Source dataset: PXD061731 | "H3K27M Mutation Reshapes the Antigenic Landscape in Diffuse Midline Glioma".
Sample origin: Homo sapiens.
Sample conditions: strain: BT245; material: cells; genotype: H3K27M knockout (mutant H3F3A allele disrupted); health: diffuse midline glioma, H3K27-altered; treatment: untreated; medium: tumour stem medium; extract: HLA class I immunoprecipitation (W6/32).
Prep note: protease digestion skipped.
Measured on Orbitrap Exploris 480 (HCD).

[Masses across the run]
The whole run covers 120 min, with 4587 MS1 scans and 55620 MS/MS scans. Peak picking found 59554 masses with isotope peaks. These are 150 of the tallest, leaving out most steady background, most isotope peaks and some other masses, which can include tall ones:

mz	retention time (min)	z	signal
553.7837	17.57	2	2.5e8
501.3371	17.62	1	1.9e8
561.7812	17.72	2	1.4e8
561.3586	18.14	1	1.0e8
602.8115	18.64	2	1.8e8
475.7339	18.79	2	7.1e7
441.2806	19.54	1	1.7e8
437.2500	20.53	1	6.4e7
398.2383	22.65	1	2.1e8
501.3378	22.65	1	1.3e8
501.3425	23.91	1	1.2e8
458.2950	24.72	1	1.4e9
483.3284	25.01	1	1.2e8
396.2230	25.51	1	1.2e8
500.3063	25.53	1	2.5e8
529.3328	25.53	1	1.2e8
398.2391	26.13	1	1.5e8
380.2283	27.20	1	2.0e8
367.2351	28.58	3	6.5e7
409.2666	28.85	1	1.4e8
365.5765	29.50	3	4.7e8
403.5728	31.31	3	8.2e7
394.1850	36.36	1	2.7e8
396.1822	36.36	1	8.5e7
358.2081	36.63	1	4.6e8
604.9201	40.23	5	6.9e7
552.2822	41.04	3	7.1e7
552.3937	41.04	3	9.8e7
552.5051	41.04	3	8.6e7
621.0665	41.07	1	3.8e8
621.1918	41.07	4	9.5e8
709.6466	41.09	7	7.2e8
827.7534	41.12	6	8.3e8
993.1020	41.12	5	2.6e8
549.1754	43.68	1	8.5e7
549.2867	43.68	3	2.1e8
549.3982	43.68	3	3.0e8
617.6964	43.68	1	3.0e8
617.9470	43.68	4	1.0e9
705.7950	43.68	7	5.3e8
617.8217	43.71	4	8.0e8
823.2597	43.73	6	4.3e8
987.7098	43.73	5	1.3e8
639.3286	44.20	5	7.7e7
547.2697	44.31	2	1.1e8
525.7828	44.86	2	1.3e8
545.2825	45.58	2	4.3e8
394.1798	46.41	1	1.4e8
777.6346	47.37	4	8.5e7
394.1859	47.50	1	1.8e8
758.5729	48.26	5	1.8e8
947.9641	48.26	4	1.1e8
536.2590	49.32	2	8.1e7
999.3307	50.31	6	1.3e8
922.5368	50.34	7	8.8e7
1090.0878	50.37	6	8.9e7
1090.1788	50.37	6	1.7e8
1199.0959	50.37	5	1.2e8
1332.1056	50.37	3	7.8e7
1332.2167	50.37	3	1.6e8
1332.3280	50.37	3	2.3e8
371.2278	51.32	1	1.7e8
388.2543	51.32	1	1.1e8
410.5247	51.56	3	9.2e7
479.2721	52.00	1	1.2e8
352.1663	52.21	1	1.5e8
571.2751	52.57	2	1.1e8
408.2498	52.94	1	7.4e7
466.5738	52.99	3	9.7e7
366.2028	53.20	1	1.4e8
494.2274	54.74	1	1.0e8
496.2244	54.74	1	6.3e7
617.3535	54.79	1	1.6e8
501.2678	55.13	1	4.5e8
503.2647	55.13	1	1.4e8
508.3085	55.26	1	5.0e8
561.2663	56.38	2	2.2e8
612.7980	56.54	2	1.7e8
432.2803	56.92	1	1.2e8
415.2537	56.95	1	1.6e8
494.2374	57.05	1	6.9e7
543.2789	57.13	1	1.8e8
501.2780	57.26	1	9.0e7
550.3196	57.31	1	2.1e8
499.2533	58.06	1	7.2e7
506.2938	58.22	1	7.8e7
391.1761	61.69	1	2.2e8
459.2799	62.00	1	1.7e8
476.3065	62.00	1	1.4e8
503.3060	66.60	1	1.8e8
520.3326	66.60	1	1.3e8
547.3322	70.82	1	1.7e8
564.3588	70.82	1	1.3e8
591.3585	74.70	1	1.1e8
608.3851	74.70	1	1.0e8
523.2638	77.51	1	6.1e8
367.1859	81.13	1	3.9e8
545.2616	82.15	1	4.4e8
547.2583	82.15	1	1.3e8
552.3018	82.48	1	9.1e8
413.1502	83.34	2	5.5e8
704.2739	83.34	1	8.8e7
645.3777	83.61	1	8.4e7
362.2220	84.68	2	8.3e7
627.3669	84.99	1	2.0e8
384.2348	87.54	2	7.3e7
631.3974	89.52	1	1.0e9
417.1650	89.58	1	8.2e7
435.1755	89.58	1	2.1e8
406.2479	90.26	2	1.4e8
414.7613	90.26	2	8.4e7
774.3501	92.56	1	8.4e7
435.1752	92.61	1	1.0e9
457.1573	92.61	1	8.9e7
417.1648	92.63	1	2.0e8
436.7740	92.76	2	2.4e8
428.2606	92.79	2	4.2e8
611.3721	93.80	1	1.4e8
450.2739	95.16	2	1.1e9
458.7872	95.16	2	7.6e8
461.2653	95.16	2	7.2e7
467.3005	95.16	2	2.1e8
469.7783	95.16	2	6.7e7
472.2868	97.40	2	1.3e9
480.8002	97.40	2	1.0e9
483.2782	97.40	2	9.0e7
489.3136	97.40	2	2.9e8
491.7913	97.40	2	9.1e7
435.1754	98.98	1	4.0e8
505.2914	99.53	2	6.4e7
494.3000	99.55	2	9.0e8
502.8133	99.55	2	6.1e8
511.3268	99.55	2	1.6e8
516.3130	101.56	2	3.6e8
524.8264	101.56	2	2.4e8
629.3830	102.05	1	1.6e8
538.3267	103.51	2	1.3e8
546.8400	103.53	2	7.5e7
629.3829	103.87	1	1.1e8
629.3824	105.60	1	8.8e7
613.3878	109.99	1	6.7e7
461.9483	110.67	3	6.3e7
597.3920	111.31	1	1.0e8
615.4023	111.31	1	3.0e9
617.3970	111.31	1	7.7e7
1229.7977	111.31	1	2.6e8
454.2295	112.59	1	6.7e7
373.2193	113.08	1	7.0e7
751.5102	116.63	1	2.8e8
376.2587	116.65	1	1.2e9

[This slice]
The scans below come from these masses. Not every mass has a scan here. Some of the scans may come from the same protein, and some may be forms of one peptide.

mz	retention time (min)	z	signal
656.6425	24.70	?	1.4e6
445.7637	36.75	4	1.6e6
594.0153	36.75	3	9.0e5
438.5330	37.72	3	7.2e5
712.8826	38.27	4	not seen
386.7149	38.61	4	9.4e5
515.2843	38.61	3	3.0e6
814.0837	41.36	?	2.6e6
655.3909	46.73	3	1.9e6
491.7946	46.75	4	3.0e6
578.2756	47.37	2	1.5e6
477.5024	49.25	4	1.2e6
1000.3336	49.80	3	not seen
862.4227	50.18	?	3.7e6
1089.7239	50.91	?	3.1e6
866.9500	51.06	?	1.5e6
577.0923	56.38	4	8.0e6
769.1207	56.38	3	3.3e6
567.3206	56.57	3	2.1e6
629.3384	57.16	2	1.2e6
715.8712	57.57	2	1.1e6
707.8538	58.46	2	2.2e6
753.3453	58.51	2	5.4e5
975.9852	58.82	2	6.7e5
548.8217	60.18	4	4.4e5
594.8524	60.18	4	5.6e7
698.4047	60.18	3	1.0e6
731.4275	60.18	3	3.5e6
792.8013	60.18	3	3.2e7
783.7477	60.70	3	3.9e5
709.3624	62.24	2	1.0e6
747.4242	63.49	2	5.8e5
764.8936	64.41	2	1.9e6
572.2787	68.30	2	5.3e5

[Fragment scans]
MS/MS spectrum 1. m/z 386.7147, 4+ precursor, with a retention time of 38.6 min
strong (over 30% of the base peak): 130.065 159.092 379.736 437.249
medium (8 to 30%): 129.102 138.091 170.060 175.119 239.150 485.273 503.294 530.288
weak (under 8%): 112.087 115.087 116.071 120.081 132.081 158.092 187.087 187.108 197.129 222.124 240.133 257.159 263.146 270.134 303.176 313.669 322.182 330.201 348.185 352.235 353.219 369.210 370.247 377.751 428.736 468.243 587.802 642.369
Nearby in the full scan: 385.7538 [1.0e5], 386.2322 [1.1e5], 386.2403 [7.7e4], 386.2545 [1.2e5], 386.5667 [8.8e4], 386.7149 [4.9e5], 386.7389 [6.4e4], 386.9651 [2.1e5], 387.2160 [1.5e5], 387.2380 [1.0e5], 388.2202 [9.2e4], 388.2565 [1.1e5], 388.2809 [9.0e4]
Ions assigned:
ion	m/z
y(1)	175.12
y(2)	303.18
y(4)	503.29
y(5)^2+	330.20
y(6)^2+	379.74
y(7)^2+	437.25
y(8)^2+	530.29
y(9)^2+	587.80
b(2)	257.16
b(3)	370.25
b(4)	485.27
y(1)-NH3	158.09
y(5)-NH3	642.37
y(7)-NH3^2+	428.74
b(2)-H2O	239.15
b(2)-NH3	240.13
b(2)-H2O^2+	120.08
b(3)-H2O	352.24
b(3)-NH3	353.22
b(4)-NH3	468.24
imm. R-NH3	112.09
imm. W	159.09
Peptide candidates:
1. KQLDWDVRSIQR - confident, 99%

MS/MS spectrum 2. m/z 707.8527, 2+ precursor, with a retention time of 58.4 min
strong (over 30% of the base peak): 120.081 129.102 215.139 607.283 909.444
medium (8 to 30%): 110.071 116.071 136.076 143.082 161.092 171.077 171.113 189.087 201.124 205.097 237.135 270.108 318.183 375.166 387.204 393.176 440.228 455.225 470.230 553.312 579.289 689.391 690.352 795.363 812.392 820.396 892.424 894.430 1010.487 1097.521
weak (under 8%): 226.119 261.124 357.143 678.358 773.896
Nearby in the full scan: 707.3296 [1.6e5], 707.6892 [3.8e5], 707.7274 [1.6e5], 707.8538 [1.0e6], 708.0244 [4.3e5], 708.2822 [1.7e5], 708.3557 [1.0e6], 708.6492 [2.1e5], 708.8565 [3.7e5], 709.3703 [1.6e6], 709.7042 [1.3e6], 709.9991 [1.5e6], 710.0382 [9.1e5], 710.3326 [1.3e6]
Ions assigned:
ion	m/z
y(4)	440.23
y(5)	553.31
y(8)	812.39
y(9)	909.44
y(9)^2+	455.23
y(10)	1010.49
y(11)	1097.52
b(2)	205.10
b(3)	318.18
y(8)-NH3	795.36
y(9)-NH3	892.42
b(4)-H2O	387.20
int(ST-CO)	161.09
int(ST-H2O)	171.08
int(GI)	171.11
int(ST)	189.09
int(IS)	201.12
int(HV)	237.14
int(PGSD)	357.14
int(PGSDLH)	607.28
imm. H	110.07
imm. F	120.08
Peptide candidates:
1. FGISTPGSDLHVNA - confident, 99%

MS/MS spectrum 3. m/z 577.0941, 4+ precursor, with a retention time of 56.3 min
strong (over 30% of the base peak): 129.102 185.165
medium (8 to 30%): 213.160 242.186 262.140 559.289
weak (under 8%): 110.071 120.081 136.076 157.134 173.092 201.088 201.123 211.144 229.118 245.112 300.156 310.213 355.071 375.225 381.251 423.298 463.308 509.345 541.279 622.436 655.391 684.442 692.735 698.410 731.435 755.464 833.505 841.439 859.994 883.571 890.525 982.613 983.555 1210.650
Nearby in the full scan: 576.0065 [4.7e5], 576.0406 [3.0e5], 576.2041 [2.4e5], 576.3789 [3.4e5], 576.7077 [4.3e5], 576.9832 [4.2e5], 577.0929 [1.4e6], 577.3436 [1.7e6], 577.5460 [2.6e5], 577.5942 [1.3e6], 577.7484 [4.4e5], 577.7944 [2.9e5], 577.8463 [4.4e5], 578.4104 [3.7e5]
Ions assigned:
ion	m/z
y(2)	262.14
y(3)	375.23
y(6)	684.44
y(7)	755.46
y(8)	883.57
y(9)	982.61
y(16)^2+	833.51
y(17)^2+	890.53
y(19)^3+	655.39
y(20)^3+	698.41
y(21)^3+	731.44
b(2)	213.16
b(17)^2+	859.99
y(2)-NH3	245.11
a(2)	185.17
int(EA-CO)	173.09
int(EA)	201.09
int(VE-CO)	201.12
int(PL)	211.14
int(VE)	229.12
int(LK)	242.19
int(VEA)	300.16
int(PLV)	310.21
int(APLV)	381.25
int(PLVL)	423.30
Peptide candidates:
1. IVEALNGKEVAAQVKAPLVLKD - confident, 99%

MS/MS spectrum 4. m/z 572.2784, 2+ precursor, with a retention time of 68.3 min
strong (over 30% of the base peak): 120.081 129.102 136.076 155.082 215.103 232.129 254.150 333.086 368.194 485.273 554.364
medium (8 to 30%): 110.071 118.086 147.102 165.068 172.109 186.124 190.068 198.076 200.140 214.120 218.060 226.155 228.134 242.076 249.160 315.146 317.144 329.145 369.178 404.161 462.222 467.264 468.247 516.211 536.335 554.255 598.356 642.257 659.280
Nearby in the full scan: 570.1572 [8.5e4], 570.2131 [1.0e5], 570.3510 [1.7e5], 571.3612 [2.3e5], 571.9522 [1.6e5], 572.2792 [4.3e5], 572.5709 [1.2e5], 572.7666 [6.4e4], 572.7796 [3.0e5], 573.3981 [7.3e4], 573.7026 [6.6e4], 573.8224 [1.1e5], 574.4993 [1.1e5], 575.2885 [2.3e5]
Ions assigned:
ion	m/z
y(1)	118.09
y(2)	232.13
y(5)	485.27
y(6)	598.36
b(2)	218.06
b(3)	333.09
b(6)	659.28
y(2)-H2O	214.12
y(2)-NH3	215.10
y(5)-NH3	468.25
b(6)-NH3	642.26
int(PGV)	254.15
int(DVN)	329.15
int(PGVN)	368.19
Peptide candidates:
1. GC(cam)DVNLPGVNV - confident, 99%

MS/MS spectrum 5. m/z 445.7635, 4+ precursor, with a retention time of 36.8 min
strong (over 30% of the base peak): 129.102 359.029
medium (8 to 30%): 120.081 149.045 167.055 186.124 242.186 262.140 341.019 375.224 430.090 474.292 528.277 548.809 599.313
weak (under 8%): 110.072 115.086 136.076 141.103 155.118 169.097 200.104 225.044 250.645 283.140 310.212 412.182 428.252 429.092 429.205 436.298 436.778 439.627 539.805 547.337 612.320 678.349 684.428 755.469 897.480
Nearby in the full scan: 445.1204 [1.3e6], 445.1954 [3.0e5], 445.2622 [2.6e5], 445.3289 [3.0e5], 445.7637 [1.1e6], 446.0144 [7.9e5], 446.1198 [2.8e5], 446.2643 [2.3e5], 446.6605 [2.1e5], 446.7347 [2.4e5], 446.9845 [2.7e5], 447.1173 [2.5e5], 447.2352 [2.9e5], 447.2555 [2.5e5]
Against scan 3, the neutral mass is about 525.32 Da lighter. Shared peaks include that scan's y(2), y(3), y(6) and y(7).
Ions assigned:
ion	m/z
y(2)	262.14
y(3)	375.22
y(4)	474.29
y(6)	684.43
y(7)	755.47
b(4)	429.21
b(5)	528.28
b(6)	599.31
b(9)	897.48
b(11)^2+	548.81
y(10)-NH3^2+	547.34
b(3)-NH3	283.14
b(4)-NH3	412.18
b(11)-H2O^2+	539.81
int(PLV)	310.21
int(KEVA)	428.25
Peptide candidates:
1. NGKEVAAQVKAPLVLKD - confident, 99%

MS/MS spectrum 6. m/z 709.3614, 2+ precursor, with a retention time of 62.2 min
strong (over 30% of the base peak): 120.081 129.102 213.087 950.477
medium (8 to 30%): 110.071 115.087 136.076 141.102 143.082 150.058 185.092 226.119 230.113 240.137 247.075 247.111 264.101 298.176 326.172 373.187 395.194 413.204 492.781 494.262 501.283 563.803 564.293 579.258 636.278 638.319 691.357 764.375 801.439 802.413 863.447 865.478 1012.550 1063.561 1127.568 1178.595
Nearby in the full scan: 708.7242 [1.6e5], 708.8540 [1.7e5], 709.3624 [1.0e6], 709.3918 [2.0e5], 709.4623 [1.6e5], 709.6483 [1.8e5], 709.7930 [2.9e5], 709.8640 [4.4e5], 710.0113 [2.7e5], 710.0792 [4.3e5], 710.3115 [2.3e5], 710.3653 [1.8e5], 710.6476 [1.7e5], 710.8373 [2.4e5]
Ions assigned:
ion	m/z
y(1)	150.06
y(2)	264.10
y(5)	579.26
y(6)	636.28
y(7)	764.38
y(8)	863.45
y(9)	950.48
y(10)	1063.56
y(11)	1178.60
y(12)^2+	638.32
b(2)	143.08
b(3)	240.14
y(2)-NH3	247.08
a(2)	115.09
int(GPA)	226.12
int(PDI)	326.17
int(GPAF)	373.19
int(PDIS)	413.20
imm. F	120.08
Peptide candidates:
1. AAPDISVKGPAFNM - confident, 99%

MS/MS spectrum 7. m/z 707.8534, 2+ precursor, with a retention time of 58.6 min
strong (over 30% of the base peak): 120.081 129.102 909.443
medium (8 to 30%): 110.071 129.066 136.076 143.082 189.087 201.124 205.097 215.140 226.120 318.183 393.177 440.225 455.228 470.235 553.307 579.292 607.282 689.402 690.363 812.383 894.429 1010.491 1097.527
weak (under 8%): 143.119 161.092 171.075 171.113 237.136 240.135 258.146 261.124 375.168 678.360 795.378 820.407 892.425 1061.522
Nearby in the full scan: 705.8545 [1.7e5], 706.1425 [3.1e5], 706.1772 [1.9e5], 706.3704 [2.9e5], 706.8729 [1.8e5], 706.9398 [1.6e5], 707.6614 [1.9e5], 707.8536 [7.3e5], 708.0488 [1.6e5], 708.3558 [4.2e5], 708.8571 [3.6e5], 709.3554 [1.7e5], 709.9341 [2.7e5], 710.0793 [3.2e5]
The same precursor as scan 2 and at about the same time. The peaks in common include that scan's b(3), y(4), y(5), y(8), y(9), y(9)^2+, y(10) and y(11).
Ions assigned:
ion	m/z
y(4)	440.23
y(5)	553.31
y(8)	812.38
y(9)	909.44
y(9)^2+	455.23
y(10)	1010.49
y(11)	1097.53
b(2)	205.10
b(3)	318.18
y(8)-NH3	795.38
y(9)-NH3	892.43
int(GI-CO)	143.12
int(ST-CO)	161.09
int(ST-H2O)	171.08
int(GI)	171.11
int(ST)	189.09
int(IS)	201.12
int(HV)	237.14
int(GIS-H2O)	240.14
int(GIS)	258.15
int(PGSDLH)	607.28
imm. H	110.07
imm. F	120.08
Peptide candidates:
1. FGISTPGSDLHVNA - confident, 99%

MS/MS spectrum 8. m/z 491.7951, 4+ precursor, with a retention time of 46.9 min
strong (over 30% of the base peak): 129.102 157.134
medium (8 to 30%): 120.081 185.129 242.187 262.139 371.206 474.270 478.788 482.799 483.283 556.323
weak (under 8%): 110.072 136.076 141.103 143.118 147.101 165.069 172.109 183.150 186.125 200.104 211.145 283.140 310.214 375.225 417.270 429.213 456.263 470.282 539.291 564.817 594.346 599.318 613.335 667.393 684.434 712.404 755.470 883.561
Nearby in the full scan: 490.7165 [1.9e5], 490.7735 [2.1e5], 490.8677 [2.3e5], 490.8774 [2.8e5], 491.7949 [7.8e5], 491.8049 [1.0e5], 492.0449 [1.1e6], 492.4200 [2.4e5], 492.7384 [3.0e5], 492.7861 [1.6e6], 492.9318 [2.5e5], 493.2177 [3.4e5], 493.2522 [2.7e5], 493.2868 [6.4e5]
Relative to scan 5, this peptide measures about 184.13 Da heavier. Shared peaks include that scan's y(2), y(3), y(6) and y(7). Shifted by that mass: that scan's b(4) to 613.34 (b(6) here), b(5) to 712.40 (b(7) here).
Ions assigned:
ion	m/z
y(2)	262.14
y(3)	375.23
y(6)	684.43
y(7)	755.47
y(8)	883.56
b(2)	185.13
b(6)	613.34
b(7)	712.40
y(6)-NH3	667.39
a(2)	157.13
int(PLV)	310.21
int(NGKE)	429.21
Peptide candidates:
1. ALNGKEVAAQVKAPLVLKD - fairly confident, 90%

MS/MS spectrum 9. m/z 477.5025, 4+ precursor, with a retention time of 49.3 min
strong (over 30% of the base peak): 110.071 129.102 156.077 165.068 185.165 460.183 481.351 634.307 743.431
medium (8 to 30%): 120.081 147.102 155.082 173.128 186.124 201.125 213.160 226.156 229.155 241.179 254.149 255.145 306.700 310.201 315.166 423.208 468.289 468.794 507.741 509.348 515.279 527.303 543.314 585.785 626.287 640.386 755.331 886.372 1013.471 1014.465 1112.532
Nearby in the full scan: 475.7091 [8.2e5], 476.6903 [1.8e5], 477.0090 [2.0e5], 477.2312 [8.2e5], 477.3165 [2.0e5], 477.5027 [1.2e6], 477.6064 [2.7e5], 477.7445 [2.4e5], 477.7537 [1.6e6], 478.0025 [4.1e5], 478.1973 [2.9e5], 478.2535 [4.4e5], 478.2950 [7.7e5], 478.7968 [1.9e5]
Ions assigned:
ion	m/z
y(1)	156.08
y(2)	255.15
y(7)	626.29
y(8)	755.33
y(9)	886.37
y(10)	1014.47
y(10)^2+	507.74
y(12)^2+	585.79
y(13)^2+	634.31
y(13)^3+	423.21
b(5)	527.30
b(6)	640.39
int(PGV)	254.15
int(PKIGI)	509.35
imm. H	110.07
Peptide candidates:
1. MPKIGIPGVKMEGGGAEVH - confident, 99%

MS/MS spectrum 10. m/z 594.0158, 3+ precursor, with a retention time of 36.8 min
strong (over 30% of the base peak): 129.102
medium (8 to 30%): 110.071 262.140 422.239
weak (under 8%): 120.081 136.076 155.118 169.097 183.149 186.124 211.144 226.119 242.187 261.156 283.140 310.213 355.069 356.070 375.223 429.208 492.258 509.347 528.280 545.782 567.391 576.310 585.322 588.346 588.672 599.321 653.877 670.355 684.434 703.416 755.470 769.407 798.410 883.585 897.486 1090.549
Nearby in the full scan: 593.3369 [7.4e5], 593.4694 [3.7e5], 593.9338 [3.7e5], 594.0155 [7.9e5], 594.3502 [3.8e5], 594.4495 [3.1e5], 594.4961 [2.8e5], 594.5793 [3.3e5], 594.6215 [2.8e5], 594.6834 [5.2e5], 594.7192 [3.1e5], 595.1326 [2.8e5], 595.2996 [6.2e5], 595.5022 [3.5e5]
Same neutral mass as scan 5, at another charge and at about the same time. The peaks in common include scan 5's b(4), b(5), b(6), b(9), y(2), y(3), y(6) and y(7).
Ions assigned:
ion	m/z
y(2)	262.14
y(3)	375.22
y(6)	684.43
y(7)	755.47
b(4)	429.21
b(5)	528.28
b(6)	599.32
b(7)	670.36
b(8)	798.41
b(9)	897.49
b(13)^2+	653.88
b(14)^2+	703.42
b(3)-NH3	283.14
precursor-NH3^3+	588.35
int(PLV)	310.21
Peptide candidates:
1. NGKEVAAQVKAPLVLKD - confident, 99%

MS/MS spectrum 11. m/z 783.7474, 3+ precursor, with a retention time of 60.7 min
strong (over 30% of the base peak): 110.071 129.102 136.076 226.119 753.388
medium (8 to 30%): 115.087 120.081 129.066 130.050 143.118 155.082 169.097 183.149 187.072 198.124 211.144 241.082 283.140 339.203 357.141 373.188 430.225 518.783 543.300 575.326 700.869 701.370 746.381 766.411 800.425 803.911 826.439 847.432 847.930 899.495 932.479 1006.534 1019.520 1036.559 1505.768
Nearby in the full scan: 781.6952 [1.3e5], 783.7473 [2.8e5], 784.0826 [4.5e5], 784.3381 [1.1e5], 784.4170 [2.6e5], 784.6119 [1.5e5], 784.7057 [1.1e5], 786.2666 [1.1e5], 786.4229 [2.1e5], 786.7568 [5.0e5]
Ions assigned:
ion	m/z
y(4)	430.23
y(8)	800.43
y(9)	899.50
y(10)	1036.56
y(10)^2+	518.78
y(11)^2+	575.33
y(15)	1505.77
y(15)^2+	753.39
y(16)^2+	803.91
y(17)^2+	847.43
y(19)^2+	932.48
b(2)	211.14
b(3)	339.20
b(5)	543.30
y(10)-NH3	1019.52
b(8)-H2O	826.44
b(15)-H2O^2+	766.41
a(2)	183.15
int(PG)	155.08
int(PQ-CO)	198.12
int(PQ)	226.12
int(GPQ)	283.14
int(PGSD)	357.14
int(PQF)	373.19
imm. H	110.07
imm. F	120.08
y(17)^2+ isotope	847.93
Peptide candidates:
1. LPQFGISTPGSDLHVNAKGPQVS - confident, 99%

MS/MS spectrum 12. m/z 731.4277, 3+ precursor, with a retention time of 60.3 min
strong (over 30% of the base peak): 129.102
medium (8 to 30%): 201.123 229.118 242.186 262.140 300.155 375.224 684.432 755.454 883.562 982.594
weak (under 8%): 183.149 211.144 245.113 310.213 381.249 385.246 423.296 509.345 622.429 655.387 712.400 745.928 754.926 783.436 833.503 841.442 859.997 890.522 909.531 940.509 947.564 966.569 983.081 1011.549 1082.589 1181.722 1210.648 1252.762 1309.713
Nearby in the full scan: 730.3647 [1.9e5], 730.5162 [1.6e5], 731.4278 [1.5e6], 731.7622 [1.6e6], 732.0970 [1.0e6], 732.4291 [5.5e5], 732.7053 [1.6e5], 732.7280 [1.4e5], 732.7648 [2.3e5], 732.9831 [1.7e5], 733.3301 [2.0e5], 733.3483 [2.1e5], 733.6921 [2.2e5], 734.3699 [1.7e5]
Against scan 3, the neutral mass is about 113.09 Da lighter. The peaks in common include that scan's y(2), y(3), y(6), y(8), y(16)^2+, y(17)^2+ and y(19)^3+.
Ions assigned:
ion	m/z
y(2)	262.14
y(3)	375.22
y(6)	684.43
y(8)	883.56
y(11)	1181.72
y(12)	1252.76
y(16)^2+	833.50
y(17)^2+	890.52
y(19)^3+	655.39
b(2)	229.12
b(3)	300.16
b(7)	712.40
b(8)	841.44
b(9)	940.51
b(10)	1011.55
b(11)	1082.59
b(12)	1210.65
b(13)	1309.71
b(15)^2+	754.93
b(17)^2+	860.00
b(18)^2+	909.53
y(2)-NH3	245.11
b(15)-H2O^2+	745.93
a(2)	201.12
int(PL-CO)	183.15
int(PL)	211.14
int(LK)	242.19
int(PLV)	310.21
int(APLV)	381.25
int(PLVL)	423.30
Peptide candidates:
1. VEALNGKEVAAQVKAPLVLKD - confident, 99%

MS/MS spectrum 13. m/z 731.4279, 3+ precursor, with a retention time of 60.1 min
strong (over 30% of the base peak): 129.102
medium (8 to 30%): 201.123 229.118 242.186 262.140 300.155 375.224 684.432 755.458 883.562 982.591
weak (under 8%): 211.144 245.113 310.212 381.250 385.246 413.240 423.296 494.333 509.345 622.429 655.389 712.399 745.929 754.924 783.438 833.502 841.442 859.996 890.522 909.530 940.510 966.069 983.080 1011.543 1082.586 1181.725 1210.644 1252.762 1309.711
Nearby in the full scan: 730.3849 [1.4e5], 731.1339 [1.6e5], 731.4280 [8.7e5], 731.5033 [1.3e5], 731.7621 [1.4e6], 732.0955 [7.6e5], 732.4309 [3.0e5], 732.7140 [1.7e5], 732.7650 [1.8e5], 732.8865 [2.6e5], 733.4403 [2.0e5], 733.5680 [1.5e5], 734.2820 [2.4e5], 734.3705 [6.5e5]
Same precursor as scan 12 and at about the same time. The peaks in common include that scan's y(3), y(6), y(8), y(11), y(12), y(16)^2+, y(17)^2+ and y(19)^3+.
Ions assigned:
ion	m/z
y(2)	262.14
y(3)	375.22
y(6)	684.43
y(8)	883.56
y(11)	1181.73
y(12)	1252.76
y(16)^2+	833.50
y(17)^2+	890.52
y(19)^3+	655.39
b(2)	229.12
b(3)	300.16
b(4)	413.24
b(7)	712.40
b(8)	841.44
b(9)	940.51
b(10)	1011.54
b(11)	1082.59
b(12)	1210.64
b(13)	1309.71
b(15)^2+	754.92
b(17)^2+	860.00
b(18)^2+	909.53
b(19)^2+	966.07
y(2)-NH3	245.11
a(2)	201.12
a(4)	385.25
int(PL)	211.14
int(LK)	242.19
int(PLV)	310.21
int(APLV)	381.25
int(PLVL)	423.30
Peptide candidates:
1. VEALNGKEVAAQVKAPLVLKD - confident, 99%

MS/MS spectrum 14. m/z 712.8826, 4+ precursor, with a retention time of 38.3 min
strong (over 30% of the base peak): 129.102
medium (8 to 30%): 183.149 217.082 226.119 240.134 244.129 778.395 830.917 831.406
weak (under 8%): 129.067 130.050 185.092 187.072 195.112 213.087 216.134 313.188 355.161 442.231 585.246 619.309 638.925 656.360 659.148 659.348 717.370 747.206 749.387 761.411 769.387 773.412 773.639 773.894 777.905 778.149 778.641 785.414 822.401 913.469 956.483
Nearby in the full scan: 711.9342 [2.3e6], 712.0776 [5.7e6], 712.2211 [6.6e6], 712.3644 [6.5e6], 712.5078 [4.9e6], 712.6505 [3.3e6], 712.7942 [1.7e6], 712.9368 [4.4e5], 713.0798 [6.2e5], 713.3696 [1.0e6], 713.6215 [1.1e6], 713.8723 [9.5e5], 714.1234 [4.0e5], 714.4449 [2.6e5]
Ions assigned: nothing assigned
Peptide candidates: none found

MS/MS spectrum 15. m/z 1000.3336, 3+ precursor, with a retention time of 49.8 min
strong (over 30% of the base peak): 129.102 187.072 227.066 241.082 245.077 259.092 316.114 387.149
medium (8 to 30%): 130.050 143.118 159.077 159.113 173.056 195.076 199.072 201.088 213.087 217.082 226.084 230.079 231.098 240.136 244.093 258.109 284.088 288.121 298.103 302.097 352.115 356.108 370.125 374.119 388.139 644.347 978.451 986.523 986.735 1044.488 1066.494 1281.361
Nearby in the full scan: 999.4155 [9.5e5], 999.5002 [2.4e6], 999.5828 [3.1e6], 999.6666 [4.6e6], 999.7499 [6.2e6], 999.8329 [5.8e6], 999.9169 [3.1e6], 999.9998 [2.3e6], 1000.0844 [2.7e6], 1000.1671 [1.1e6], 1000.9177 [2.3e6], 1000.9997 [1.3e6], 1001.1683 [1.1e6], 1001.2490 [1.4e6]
Ions assigned: nothing assigned
Peptide candidates: not identified

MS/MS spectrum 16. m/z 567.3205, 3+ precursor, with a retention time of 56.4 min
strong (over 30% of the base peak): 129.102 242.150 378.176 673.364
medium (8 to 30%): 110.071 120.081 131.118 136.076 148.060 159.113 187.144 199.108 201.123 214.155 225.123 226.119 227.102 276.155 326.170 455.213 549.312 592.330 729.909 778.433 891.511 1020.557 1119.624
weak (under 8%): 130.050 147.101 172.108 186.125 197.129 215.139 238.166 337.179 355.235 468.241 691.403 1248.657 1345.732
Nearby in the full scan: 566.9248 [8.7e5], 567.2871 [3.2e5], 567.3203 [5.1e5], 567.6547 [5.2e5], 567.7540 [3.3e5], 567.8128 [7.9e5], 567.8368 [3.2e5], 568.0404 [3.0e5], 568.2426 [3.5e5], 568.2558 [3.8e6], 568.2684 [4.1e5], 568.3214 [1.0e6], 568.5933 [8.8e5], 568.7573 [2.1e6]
Ions assigned:
ion	m/z
y(1)	148.06
y(2)	276.16
y(5)	592.33
y(6)	691.40
y(7)	778.43
y(8)	891.51
y(9)	1020.56
y(10)	1119.62
y(11)	1248.66
y(12)	1345.73
y(12)^2+	673.36
y(13)^2+	729.91
b(2)	242.15
b(3)	355.24
y(1)-H2O	130.05
b(2)-NH3	225.12
a(2)	214.16
int(PEV)	326.17
int(PEVE)	455.21
Peptide candidates:
1. IQLPEVELSVSTKKE - confident, 99%

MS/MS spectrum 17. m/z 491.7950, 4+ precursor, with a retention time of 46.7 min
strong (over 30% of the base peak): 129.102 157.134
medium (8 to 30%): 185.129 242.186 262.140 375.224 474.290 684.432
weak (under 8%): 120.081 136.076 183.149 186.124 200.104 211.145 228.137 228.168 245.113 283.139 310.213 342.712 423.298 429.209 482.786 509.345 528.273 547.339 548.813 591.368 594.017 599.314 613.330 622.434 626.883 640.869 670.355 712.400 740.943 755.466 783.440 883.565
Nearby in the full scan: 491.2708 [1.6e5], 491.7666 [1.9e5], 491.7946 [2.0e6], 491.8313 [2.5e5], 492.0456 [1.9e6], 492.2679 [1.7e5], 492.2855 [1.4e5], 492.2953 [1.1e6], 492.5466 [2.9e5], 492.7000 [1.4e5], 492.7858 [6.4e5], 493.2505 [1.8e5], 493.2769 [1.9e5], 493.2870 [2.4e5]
The same precursor as scan 8 and at about the same time. Recurring here: scan 8's b(2), b(6), b(7), y(2), y(3), y(6), y(7) and y(8).
Ions assigned:
ion	m/z
y(2)	262.14
y(3)	375.22
y(4)	474.29
y(6)	684.43
y(7)	755.47
y(8)	883.57
y(11)^2+	591.37
y(12)^2+	626.88
y(14)^2+	740.94
y(17)^3+	594.02
b(2)	185.13
b(6)	613.33
b(7)	712.40
b(8)	783.44
b(13)^2+	640.87
y(2)-NH3	245.11
y(10)-NH3^2+	547.34
a(2)	157.13
int(PL-CO)	183.15
int(GK)	186.12
int(AQ)	200.10
int(PL)	211.15
int(LN)	228.14
int(LK)	242.19
int(PLV)	310.21
int(PLVL)	423.30
int(NGKE)	429.21
Peptide candidates:
1. ALNGKEVAAQVKAPLVLKD - confident, 99%

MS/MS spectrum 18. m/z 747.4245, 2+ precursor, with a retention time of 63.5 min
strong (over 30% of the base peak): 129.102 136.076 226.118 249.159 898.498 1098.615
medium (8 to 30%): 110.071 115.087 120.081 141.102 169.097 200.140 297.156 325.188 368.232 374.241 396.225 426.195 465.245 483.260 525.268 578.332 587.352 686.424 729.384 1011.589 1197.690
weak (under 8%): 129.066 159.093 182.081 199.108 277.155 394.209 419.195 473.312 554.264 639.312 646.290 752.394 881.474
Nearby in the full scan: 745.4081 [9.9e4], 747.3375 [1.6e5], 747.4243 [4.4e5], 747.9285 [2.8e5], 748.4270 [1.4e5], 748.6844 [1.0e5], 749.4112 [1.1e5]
Ions assigned:
ion	m/z
y(3)	374.24
y(4)	473.31
y(5)	587.35
y(6)	686.42
y(8)	898.50
y(9)	1011.59
y(10)	1098.62
y(11)	1197.69
b(2)	169.10
b(3)	297.16
b(4)	396.23
b(5)	483.26
y(1)-H2O	129.10
y(8)-NH3	881.47
b(5)-H2O	465.25
b(6)-H2O	578.33
a(2)	141.10
a(4)	368.23
int(PQ)	226.12
int(PQV)	325.19
int(PDVNV)	525.27
int(PDVNVN)	639.31
Peptide candidates:
1. APQVSIPDVNVNLK - confident, 99%

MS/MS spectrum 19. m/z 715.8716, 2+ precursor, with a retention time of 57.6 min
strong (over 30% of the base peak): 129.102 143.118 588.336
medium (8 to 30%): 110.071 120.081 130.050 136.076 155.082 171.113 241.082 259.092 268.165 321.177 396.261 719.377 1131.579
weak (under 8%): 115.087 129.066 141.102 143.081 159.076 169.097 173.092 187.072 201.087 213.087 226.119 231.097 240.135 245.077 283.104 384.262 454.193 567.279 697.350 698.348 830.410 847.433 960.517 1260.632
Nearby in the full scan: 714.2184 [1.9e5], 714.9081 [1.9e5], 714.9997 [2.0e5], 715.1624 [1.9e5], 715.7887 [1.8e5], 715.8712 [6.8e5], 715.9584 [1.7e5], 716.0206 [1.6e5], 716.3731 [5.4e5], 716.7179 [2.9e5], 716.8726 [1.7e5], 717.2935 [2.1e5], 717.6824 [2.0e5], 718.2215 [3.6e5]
Ions assigned:
ion	m/z
y(3)	321.18
y(6)	588.34
y(7)	719.38
y(8)	847.43
y(9)	960.52
y(11)	1131.58
y(12)	1260.63
b(2)	171.11
y(8)-NH3	830.41
b(5)-NH3	454.19
b(6)-NH3	567.28
a(2)	143.12
int(PGI)	268.17
int(PGIK)	396.26
Peptide candidates:
1. GLEGNLQMPGIKSS - confident, 99%

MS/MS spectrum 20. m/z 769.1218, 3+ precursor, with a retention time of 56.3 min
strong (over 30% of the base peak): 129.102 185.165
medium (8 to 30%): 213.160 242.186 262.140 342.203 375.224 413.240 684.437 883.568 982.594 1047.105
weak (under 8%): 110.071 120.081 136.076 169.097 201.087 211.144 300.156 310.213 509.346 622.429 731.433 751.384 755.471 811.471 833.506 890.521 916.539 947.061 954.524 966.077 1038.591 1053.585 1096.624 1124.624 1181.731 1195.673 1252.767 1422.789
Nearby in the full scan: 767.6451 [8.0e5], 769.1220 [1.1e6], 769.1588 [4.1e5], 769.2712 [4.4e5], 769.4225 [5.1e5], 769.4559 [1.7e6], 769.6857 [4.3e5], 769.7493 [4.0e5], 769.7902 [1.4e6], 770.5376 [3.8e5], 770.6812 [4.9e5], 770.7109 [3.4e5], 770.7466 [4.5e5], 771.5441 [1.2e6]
Same neutral mass as scan 3, at another charge and at about the same time. Recurring here: scan 3's y(2), y(3), y(6), y(7), y(8), y(16)^2+, y(17)^2+ and y(21)^3+.
Ions assigned:
ion	m/z
y(2)	262.14
y(3)	375.22
y(6)	684.44
y(7)	755.47
y(8)	883.57
y(11)	1181.73
y(12)	1252.77
y(16)^2+	833.51
y(17)^2+	890.52
y(18)^2+	947.06
y(19)^2+	982.59
y(20)^2+	1047.11
y(21)^2+	1096.62
y(21)^3+	731.43
b(2)	213.16
b(3)	342.20
b(4)	413.24
b(9)	954.52
b(10)	1053.59
b(11)	1124.62
b(12)	1195.67
b(14)	1422.79
b(16)^2+	811.47
b(18)^2+	916.54
b(19)^2+	966.08
y(20)-NH3^2+	1038.59
a(2)	185.17
int(AP)	169.10
int(EA)	201.09
int(PL)	211.14
int(LK)	242.19
int(VEA)	300.16
int(PLV)	310.21
Peptide candidates:
1. IVEALNGKEVAAQVKAPLVLKD - confident, 99%

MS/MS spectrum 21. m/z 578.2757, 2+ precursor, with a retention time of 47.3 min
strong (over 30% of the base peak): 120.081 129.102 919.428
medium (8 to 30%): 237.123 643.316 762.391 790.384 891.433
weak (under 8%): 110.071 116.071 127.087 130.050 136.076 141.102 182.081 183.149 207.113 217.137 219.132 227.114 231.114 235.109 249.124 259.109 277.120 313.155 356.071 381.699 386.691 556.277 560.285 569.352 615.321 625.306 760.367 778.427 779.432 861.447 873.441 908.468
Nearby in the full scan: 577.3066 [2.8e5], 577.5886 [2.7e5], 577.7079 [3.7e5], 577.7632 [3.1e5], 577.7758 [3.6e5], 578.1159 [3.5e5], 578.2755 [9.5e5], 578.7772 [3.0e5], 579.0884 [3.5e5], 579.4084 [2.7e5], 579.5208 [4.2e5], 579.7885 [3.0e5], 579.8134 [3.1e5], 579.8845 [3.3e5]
Ions assigned:
ion	m/z
y(2)	237.12
b(7)	643.32
b(8)	790.38
b(9)	919.43
b(2)-NH3	227.11
b(7)-H2O	625.31
b(7)-H2O^2+	313.16
b(8)-H2O^2+	386.69
a(7)	615.32
a(8)	762.39
a(9)	891.43
int(SF-CO)	207.11
int(SF)	235.11
int(FE-CO)	249.12
int(FE-H2O)	259.11
int(FE)	277.12
imm. F	120.08
Peptide candidates:
1. SRGPGTSFEFA - fairly confident, 90%

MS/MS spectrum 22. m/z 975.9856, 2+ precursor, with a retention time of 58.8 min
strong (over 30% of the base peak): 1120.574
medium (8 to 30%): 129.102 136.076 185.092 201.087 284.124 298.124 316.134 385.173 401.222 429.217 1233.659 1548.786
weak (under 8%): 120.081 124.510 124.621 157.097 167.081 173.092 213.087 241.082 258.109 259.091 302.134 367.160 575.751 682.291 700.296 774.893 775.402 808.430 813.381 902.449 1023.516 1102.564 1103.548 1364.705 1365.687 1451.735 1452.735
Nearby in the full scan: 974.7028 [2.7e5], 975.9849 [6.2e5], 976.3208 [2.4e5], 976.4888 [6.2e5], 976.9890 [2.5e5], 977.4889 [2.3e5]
Ions assigned:
ion	m/z
y(7)	808.43
y(9)	1023.52
y(10)	1120.57
y(11)	1233.66
y(12)	1364.71
y(13)	1451.74
y(14)	1548.79
y(14)^2+	774.89
b(2)	201.09
b(3)	302.13
y(10)-H2O	1102.56
y(10)-NH3	1103.55
b(3)-H2O	284.12
b(4)-H2O	385.17
b(7)-H2O	700.30
b(8)-H2O	813.38
a(2)	173.09
int(PS-CO)	157.10
int(PS-H2O)	167.08
int(PS)	185.09
int(PSM-H2O)	298.12
int(PSM)	316.13
int(PSMI)	429.22
imm. F	120.08
y(13) isotope	1452.74
Peptide candidates:
1. AETTPSMIPSQSRAFQTV - confident, 99%

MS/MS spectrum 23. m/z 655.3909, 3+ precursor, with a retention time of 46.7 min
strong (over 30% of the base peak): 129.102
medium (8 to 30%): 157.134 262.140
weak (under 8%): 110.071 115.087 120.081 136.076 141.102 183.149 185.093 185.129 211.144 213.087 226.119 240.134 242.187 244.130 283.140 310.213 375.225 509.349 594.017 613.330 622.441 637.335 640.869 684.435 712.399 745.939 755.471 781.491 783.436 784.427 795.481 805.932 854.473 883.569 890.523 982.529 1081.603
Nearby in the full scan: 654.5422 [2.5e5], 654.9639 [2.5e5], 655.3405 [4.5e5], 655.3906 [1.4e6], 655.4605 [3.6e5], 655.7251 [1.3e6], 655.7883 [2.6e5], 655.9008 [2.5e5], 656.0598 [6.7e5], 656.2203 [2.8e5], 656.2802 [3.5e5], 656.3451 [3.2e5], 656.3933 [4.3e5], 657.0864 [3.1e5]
Same neutral mass as scan 17, in a different charge state and at about the same time. The peaks in common include scan 17's b(8), b(13)^2+, y(2), y(3), y(6), y(7), y(8) and y(17)^3+.
Ions assigned:
ion	m/z
y(2)	262.14
y(3)	375.23
y(6)	684.44
y(7)	755.47
y(8)	883.57
y(17)^2+	890.52
y(17)^3+	594.02
b(2)	185.13
b(6)	613.33
b(7)	712.40
b(8)	783.44
b(9)	854.47
b(10)	982.53
b(11)	1081.60
b(13)^2+	640.87
b(15)^2+	745.94
b(16)^2+	795.48
y(2)-H2O	244.13
a(2)	157.13
int(PLV)	310.21
Peptide candidates:
1. ALNGKEVAAQVKAPLVLKD - confident, 99%

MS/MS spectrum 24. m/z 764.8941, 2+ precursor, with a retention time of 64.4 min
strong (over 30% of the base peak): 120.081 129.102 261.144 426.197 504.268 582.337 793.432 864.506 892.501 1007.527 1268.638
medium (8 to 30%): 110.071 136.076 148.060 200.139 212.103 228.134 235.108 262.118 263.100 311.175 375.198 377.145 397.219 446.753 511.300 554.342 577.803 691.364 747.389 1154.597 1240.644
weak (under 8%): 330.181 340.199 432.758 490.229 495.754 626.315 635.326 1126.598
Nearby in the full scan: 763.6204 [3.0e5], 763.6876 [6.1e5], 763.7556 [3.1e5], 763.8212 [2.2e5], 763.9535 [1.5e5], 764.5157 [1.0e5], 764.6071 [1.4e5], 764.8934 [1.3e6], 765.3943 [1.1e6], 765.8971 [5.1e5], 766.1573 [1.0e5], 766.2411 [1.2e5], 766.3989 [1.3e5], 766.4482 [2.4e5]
Ions assigned:
ion	m/z
y(1)	148.06
y(2)	261.14
b(5)	511.30
b(6)	582.34
b(7)^2+	340.20
b(8)	793.43
b(8)^2+	397.22
b(9)	892.50
b(9)^2+	446.75
b(10)	1007.53
b(10)^2+	504.27
b(11)	1154.60
b(11)^2+	577.80
b(12)	1268.64
b(13)^2+	691.36
b(10)-NH3^2+	495.75
b(12)-NH3^2+	626.32
a(6)	554.34
a(9)	864.51
a(11)	1126.60
a(12)	1240.64
int(NL-CO)	200.14
int(PN)	212.10
int(NL)	228.13
int(FN)	262.12
int(DFN)	377.15
int(PNVD)	426.20
int(DFNL)	490.23
imm. F	120.08
Peptide candidates:
1. GPRISAPNVDFNLE - confident, 99%

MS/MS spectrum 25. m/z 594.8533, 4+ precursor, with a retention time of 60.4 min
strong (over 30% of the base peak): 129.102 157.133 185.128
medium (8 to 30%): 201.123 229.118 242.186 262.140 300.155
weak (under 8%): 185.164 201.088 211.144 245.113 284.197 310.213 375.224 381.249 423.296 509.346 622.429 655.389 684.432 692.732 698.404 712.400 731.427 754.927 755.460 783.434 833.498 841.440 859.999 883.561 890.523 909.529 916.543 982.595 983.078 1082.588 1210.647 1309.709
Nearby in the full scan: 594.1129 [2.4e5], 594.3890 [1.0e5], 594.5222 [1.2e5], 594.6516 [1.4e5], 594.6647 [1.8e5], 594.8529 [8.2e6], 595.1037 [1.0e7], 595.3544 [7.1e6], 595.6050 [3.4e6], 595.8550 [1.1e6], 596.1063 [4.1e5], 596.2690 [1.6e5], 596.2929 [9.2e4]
Against scan 3, this peptide measures about 71.04 Da heavier. Shared peaks include that scan's y(6), y(7), y(8), y(16)^2+, y(17)^2+, y(19)^3+, y(20)^3+ and y(21)^3+. Shifted by that mass: that scan's b(2) to 284.20 (b(3) here).
Ions assigned:
ion	m/z
y(2)	262.14
y(3)	375.22
y(6)	684.43
y(7)	755.46
y(8)	883.56
y(16)^2+	833.50
y(17)^2+	890.52
y(19)^3+	655.39
y(20)^3+	698.40
y(21)^3+	731.43
b(2)	185.13
b(3)	284.20
y(2)-NH3	245.11
a(2)	157.13
int(EA)	201.09
int(VE-CO)	201.12
int(PL)	211.14
int(VE)	229.12
int(LK)	242.19
int(VEA)	300.16
int(PLV)	310.21
int(APLV)	381.25
int(PLVL)	423.30
Peptide candidates:
1. AIVEALNGKEVAAQVKAPLVLKD - fairly confident, 90%

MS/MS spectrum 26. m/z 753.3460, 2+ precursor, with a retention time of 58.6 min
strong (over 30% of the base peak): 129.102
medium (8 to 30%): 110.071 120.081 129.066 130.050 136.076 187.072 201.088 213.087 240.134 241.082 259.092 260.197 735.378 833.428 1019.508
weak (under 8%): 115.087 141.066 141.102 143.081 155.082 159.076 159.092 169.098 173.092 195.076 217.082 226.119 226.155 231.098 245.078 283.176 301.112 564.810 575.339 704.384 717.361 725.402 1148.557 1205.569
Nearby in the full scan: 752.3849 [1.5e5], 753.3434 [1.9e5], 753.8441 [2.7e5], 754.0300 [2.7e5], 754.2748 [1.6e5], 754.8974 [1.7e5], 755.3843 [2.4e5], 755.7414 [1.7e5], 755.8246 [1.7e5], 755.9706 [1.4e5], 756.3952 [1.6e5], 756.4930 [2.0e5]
Ions assigned:
ion	m/z
y(2)	260.20
y(5)	575.34
y(6)	704.38
y(7)	833.43
y(8)	1019.51
y(9)	1148.56
y(10)	1205.57
b(2)	129.07
b(4)	301.11
imm. W	159.09
Peptide candidates:
1. GAGDGEWEESEVKL - confident, 99%

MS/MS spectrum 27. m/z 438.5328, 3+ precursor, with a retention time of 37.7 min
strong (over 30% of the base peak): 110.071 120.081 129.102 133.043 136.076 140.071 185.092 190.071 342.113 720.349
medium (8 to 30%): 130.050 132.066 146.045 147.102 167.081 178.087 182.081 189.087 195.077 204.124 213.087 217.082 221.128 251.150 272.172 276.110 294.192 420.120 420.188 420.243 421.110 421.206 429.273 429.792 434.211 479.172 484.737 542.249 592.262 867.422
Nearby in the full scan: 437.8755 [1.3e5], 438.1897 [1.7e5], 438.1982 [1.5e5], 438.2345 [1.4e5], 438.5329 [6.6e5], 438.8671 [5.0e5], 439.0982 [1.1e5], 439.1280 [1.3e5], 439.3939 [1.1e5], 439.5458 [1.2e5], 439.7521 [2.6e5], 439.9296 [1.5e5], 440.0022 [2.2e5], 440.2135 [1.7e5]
Ions assigned:
ion	m/z
y(1)	182.08
y(2)	342.11
y(3)	479.17
y(4)	592.26
y(5)	720.35
y(6)	867.42
y(6)^2+	434.21
y(7)^2+	484.74
y(8)^2+	542.25
b(2)-H2O	213.09
imm. H	110.07
imm. F	120.08
imm. C(cam)	133.04
imm. Y	136.08
Peptide candidates:
1. ETDTFKLHC(cam)Y - confident, 99%

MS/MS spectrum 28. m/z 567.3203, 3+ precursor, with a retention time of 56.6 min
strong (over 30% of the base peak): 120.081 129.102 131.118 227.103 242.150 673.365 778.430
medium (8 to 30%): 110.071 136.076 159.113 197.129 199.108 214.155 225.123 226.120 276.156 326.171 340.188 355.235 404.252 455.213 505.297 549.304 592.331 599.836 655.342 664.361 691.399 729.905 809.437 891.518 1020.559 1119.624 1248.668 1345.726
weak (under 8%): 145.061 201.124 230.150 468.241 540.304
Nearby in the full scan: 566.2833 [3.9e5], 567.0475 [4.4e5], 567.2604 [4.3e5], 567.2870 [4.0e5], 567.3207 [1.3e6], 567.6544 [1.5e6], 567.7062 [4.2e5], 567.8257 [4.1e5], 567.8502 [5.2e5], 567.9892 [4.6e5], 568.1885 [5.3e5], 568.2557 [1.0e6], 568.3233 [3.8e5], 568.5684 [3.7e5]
Same precursor as scan 16 and at about the same time. Shared peaks include that scan's y(7), y(8), y(9), y(10), y(11), y(12), y(12)^2+ and y(13)^2+.
Ions assigned:
ion	m/z
y(2)	276.16
y(3)	404.25
y(4)	505.30
y(5)	592.33
y(6)	691.40
y(7)	778.43
y(8)	891.52
y(9)	1020.56
y(10)	1119.62
y(11)	1248.67
y(12)	1345.73
y(12)^2+	673.37
y(13)^2+	729.91
b(2)	242.15
b(3)	355.24
b(7)	809.44
y(12)-H2O^2+	664.36
b(2)-NH3	225.12
a(2)	214.16
int(PE-CO)	199.11
int(LS)	201.12
int(PE)	227.10
int(TK)	230.15
int(PEV)	326.17
int(LPE)	340.19
int(PEVE)	455.21
Peptide candidates:
1. IQLPEVELSVSTKKE - confident, 99%

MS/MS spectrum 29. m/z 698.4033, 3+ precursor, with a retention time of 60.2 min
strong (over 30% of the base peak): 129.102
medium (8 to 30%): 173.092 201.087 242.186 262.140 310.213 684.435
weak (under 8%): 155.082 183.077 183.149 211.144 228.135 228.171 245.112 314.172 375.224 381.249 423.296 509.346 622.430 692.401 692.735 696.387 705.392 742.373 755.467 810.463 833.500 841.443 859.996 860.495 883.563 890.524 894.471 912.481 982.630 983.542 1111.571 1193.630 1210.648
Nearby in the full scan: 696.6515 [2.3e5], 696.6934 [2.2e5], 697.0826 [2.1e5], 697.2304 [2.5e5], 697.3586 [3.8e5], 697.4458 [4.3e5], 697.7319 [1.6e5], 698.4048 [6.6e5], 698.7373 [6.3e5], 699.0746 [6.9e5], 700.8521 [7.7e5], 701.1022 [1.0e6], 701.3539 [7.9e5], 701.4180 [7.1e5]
Compared with scan 12, the neutral mass is about 99.07 Da lighter. Shared peaks include that scan's y(2), y(3), y(6), y(8), y(16)^2+ and y(17)^2+. Shifted by that mass: that scan's b(3) to 201.09 (b(2) here), b(8) to 742.37 (b(7) here), b(9) to 841.44 (b(8) here), b(10) to 912.48 (b(9) here), b(12) to 1111.57 (b(11) here).
Ions assigned:
ion	m/z
y(2)	262.14
y(3)	375.22
y(6)	684.44
y(7)	755.47
y(8)	883.56
y(9)	982.63
y(16)^2+	833.50
y(17)^2+	890.52
b(2)	201.09
b(3)	314.17
b(7)	742.37
b(8)	841.44
b(9)	912.48
b(11)	1111.57
b(12)	1210.65
b(14)^2+	705.39
b(16)^2+	810.46
b(17)^2+	860.00
y(2)-NH3	245.11
b(2)-H2O	183.08
b(9)-H2O	894.47
b(12)-NH3	1193.63
b(14)-H2O^2+	696.39
a(2)	173.09
precursor-H2O^3+	692.40
precursor-NH3^3+	692.74
int(PL-CO)	183.15
int(PL)	211.14
int(LN)	228.14
int(VK)	228.17
int(LK)	242.19
int(PLV)	310.21
int(APLV)	381.25
int(PLVL)	423.30
b(17)^2+ isotope	860.50
Peptide candidates:
1. EALNGKEVAAQVKAPLVLKD - confident, 99%

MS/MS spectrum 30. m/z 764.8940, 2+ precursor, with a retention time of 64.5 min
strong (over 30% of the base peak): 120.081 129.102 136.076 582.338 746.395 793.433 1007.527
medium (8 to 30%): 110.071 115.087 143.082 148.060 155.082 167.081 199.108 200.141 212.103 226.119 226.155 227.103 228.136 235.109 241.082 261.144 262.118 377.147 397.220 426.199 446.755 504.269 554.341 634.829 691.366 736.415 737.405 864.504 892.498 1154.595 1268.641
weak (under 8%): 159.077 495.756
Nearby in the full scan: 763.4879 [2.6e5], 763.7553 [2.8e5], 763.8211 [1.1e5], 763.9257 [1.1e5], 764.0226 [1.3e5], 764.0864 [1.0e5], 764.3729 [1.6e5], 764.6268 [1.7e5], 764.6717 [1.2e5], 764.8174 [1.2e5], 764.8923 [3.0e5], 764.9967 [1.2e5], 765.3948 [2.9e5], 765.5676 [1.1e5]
The same precursor as scan 24 and at about the same time. Shared peaks include that scan's b(9)^2+, b(10), b(10)^2+, b(11), b(12), b(13)^2+, y(1) and y(2).
Ions assigned:
ion	m/z
y(1)	148.06
y(2)	261.14
b(2)	155.08
b(6)	582.34
b(8)	793.43
b(8)^2+	397.22
b(9)	892.50
b(9)^2+	446.76
b(10)	1007.53
b(10)^2+	504.27
b(11)	1154.60
b(12)	1268.64
b(12)^2+	634.83
b(13)^2+	691.37
b(10)-NH3^2+	495.76
a(6)	554.34
a(9)	864.50
int(SA)	159.08
int(NL-CO)	200.14
int(PN)	212.10
int(NL)	228.14
int(FN)	262.12
int(DFN)	377.15
int(PNVD)	426.20
imm. F	120.08
Peptide candidates:
1. GPRISAPNVDFNLE - confident, 99%

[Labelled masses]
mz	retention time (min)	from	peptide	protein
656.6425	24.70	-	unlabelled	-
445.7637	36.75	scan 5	NGKEVAAQVKAPLVLKD	PARK7
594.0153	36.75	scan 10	NGKEVAAQVKAPLVLKD	PARK7
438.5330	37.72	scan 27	ETDTFKLHC(cam)Y	TRAPPC4
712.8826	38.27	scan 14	unlabelled	-
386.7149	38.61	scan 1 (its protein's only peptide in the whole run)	KQLDWDVRSIQR	CERS6 (rests on one peptide)
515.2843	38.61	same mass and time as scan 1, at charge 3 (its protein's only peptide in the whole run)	KQLDWDVRSIQR	CERS6 (rests on one peptide)
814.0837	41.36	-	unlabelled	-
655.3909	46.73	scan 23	ALNGKEVAAQVKAPLVLKD	PARK7
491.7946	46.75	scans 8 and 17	ALNGKEVAAQVKAPLVLKD	PARK7
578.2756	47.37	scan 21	SRGPGTSFEFA	PARK7
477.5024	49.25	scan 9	MPKIGIPGVKMEGGGAEVH	AHNAK
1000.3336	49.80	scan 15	unlabelled	-
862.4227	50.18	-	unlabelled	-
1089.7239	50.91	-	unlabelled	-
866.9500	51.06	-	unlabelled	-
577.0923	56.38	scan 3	IVEALNGKEVAAQVKAPLVLKD	PARK7
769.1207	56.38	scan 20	IVEALNGKEVAAQVKAPLVLKD	PARK7
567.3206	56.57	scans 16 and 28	IQLPEVELSVSTKKE	AHNAK
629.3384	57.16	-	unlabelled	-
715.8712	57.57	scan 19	GLEGNLQMPGIKSS	AHNAK
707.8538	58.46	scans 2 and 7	FGISTPGSDLHVNA	AHNAK
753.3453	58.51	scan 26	GAGDGEWEESEVKL	AHNAK
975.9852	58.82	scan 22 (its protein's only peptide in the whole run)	AETTPSMIPSQSRAFQTV	CLMP (rests on one peptide)
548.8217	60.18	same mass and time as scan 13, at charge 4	VEALNGKEVAAQVKAPLVLKD	PARK7
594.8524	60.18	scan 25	AIVEALNGKEVAAQVKAPLVLKD	PARK7
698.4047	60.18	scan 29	EALNGKEVAAQVKAPLVLKD	PARK7
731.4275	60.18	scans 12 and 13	VEALNGKEVAAQVKAPLVLKD	PARK7
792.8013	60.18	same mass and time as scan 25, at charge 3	AIVEALNGKEVAAQVKAPLVLKD	PARK7
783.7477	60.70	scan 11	LPQFGISTPGSDLHVNAKGPQVS	AHNAK
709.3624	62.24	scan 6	AAPDISVKGPAFNM	AHNAK
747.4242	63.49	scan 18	APQVSIPDVNVNLK	AHNAK
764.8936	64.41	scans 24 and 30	GPRISAPNVDFNLE	AHNAK
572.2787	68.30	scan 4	GC(cam)DVNLPGVNV	AHNAK

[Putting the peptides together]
- Scans 2, 4, 6, 7, 9, 11, 16, 18, 19, 24, 26, 28 and 30: 10 peptides of Neuroblast differentiation-associated protein AHNAK (AHNAK, Q09666). These scans cover residues 5191-5204, 5238-5256, 5408-5430, 5444-5457, 5487-5511, 5537-5550, 5694-5707 and 5876-5890 of its 5890 residues.
- Scans 3, 5, 8, 10, 12, 13, 17, 20, 21, 23, 25 and 29: 7 peptides of Parkinson disease protein 7 (PARK7, Q99497). These scans cover residues 155-165 and 167-189 of its 189 residues.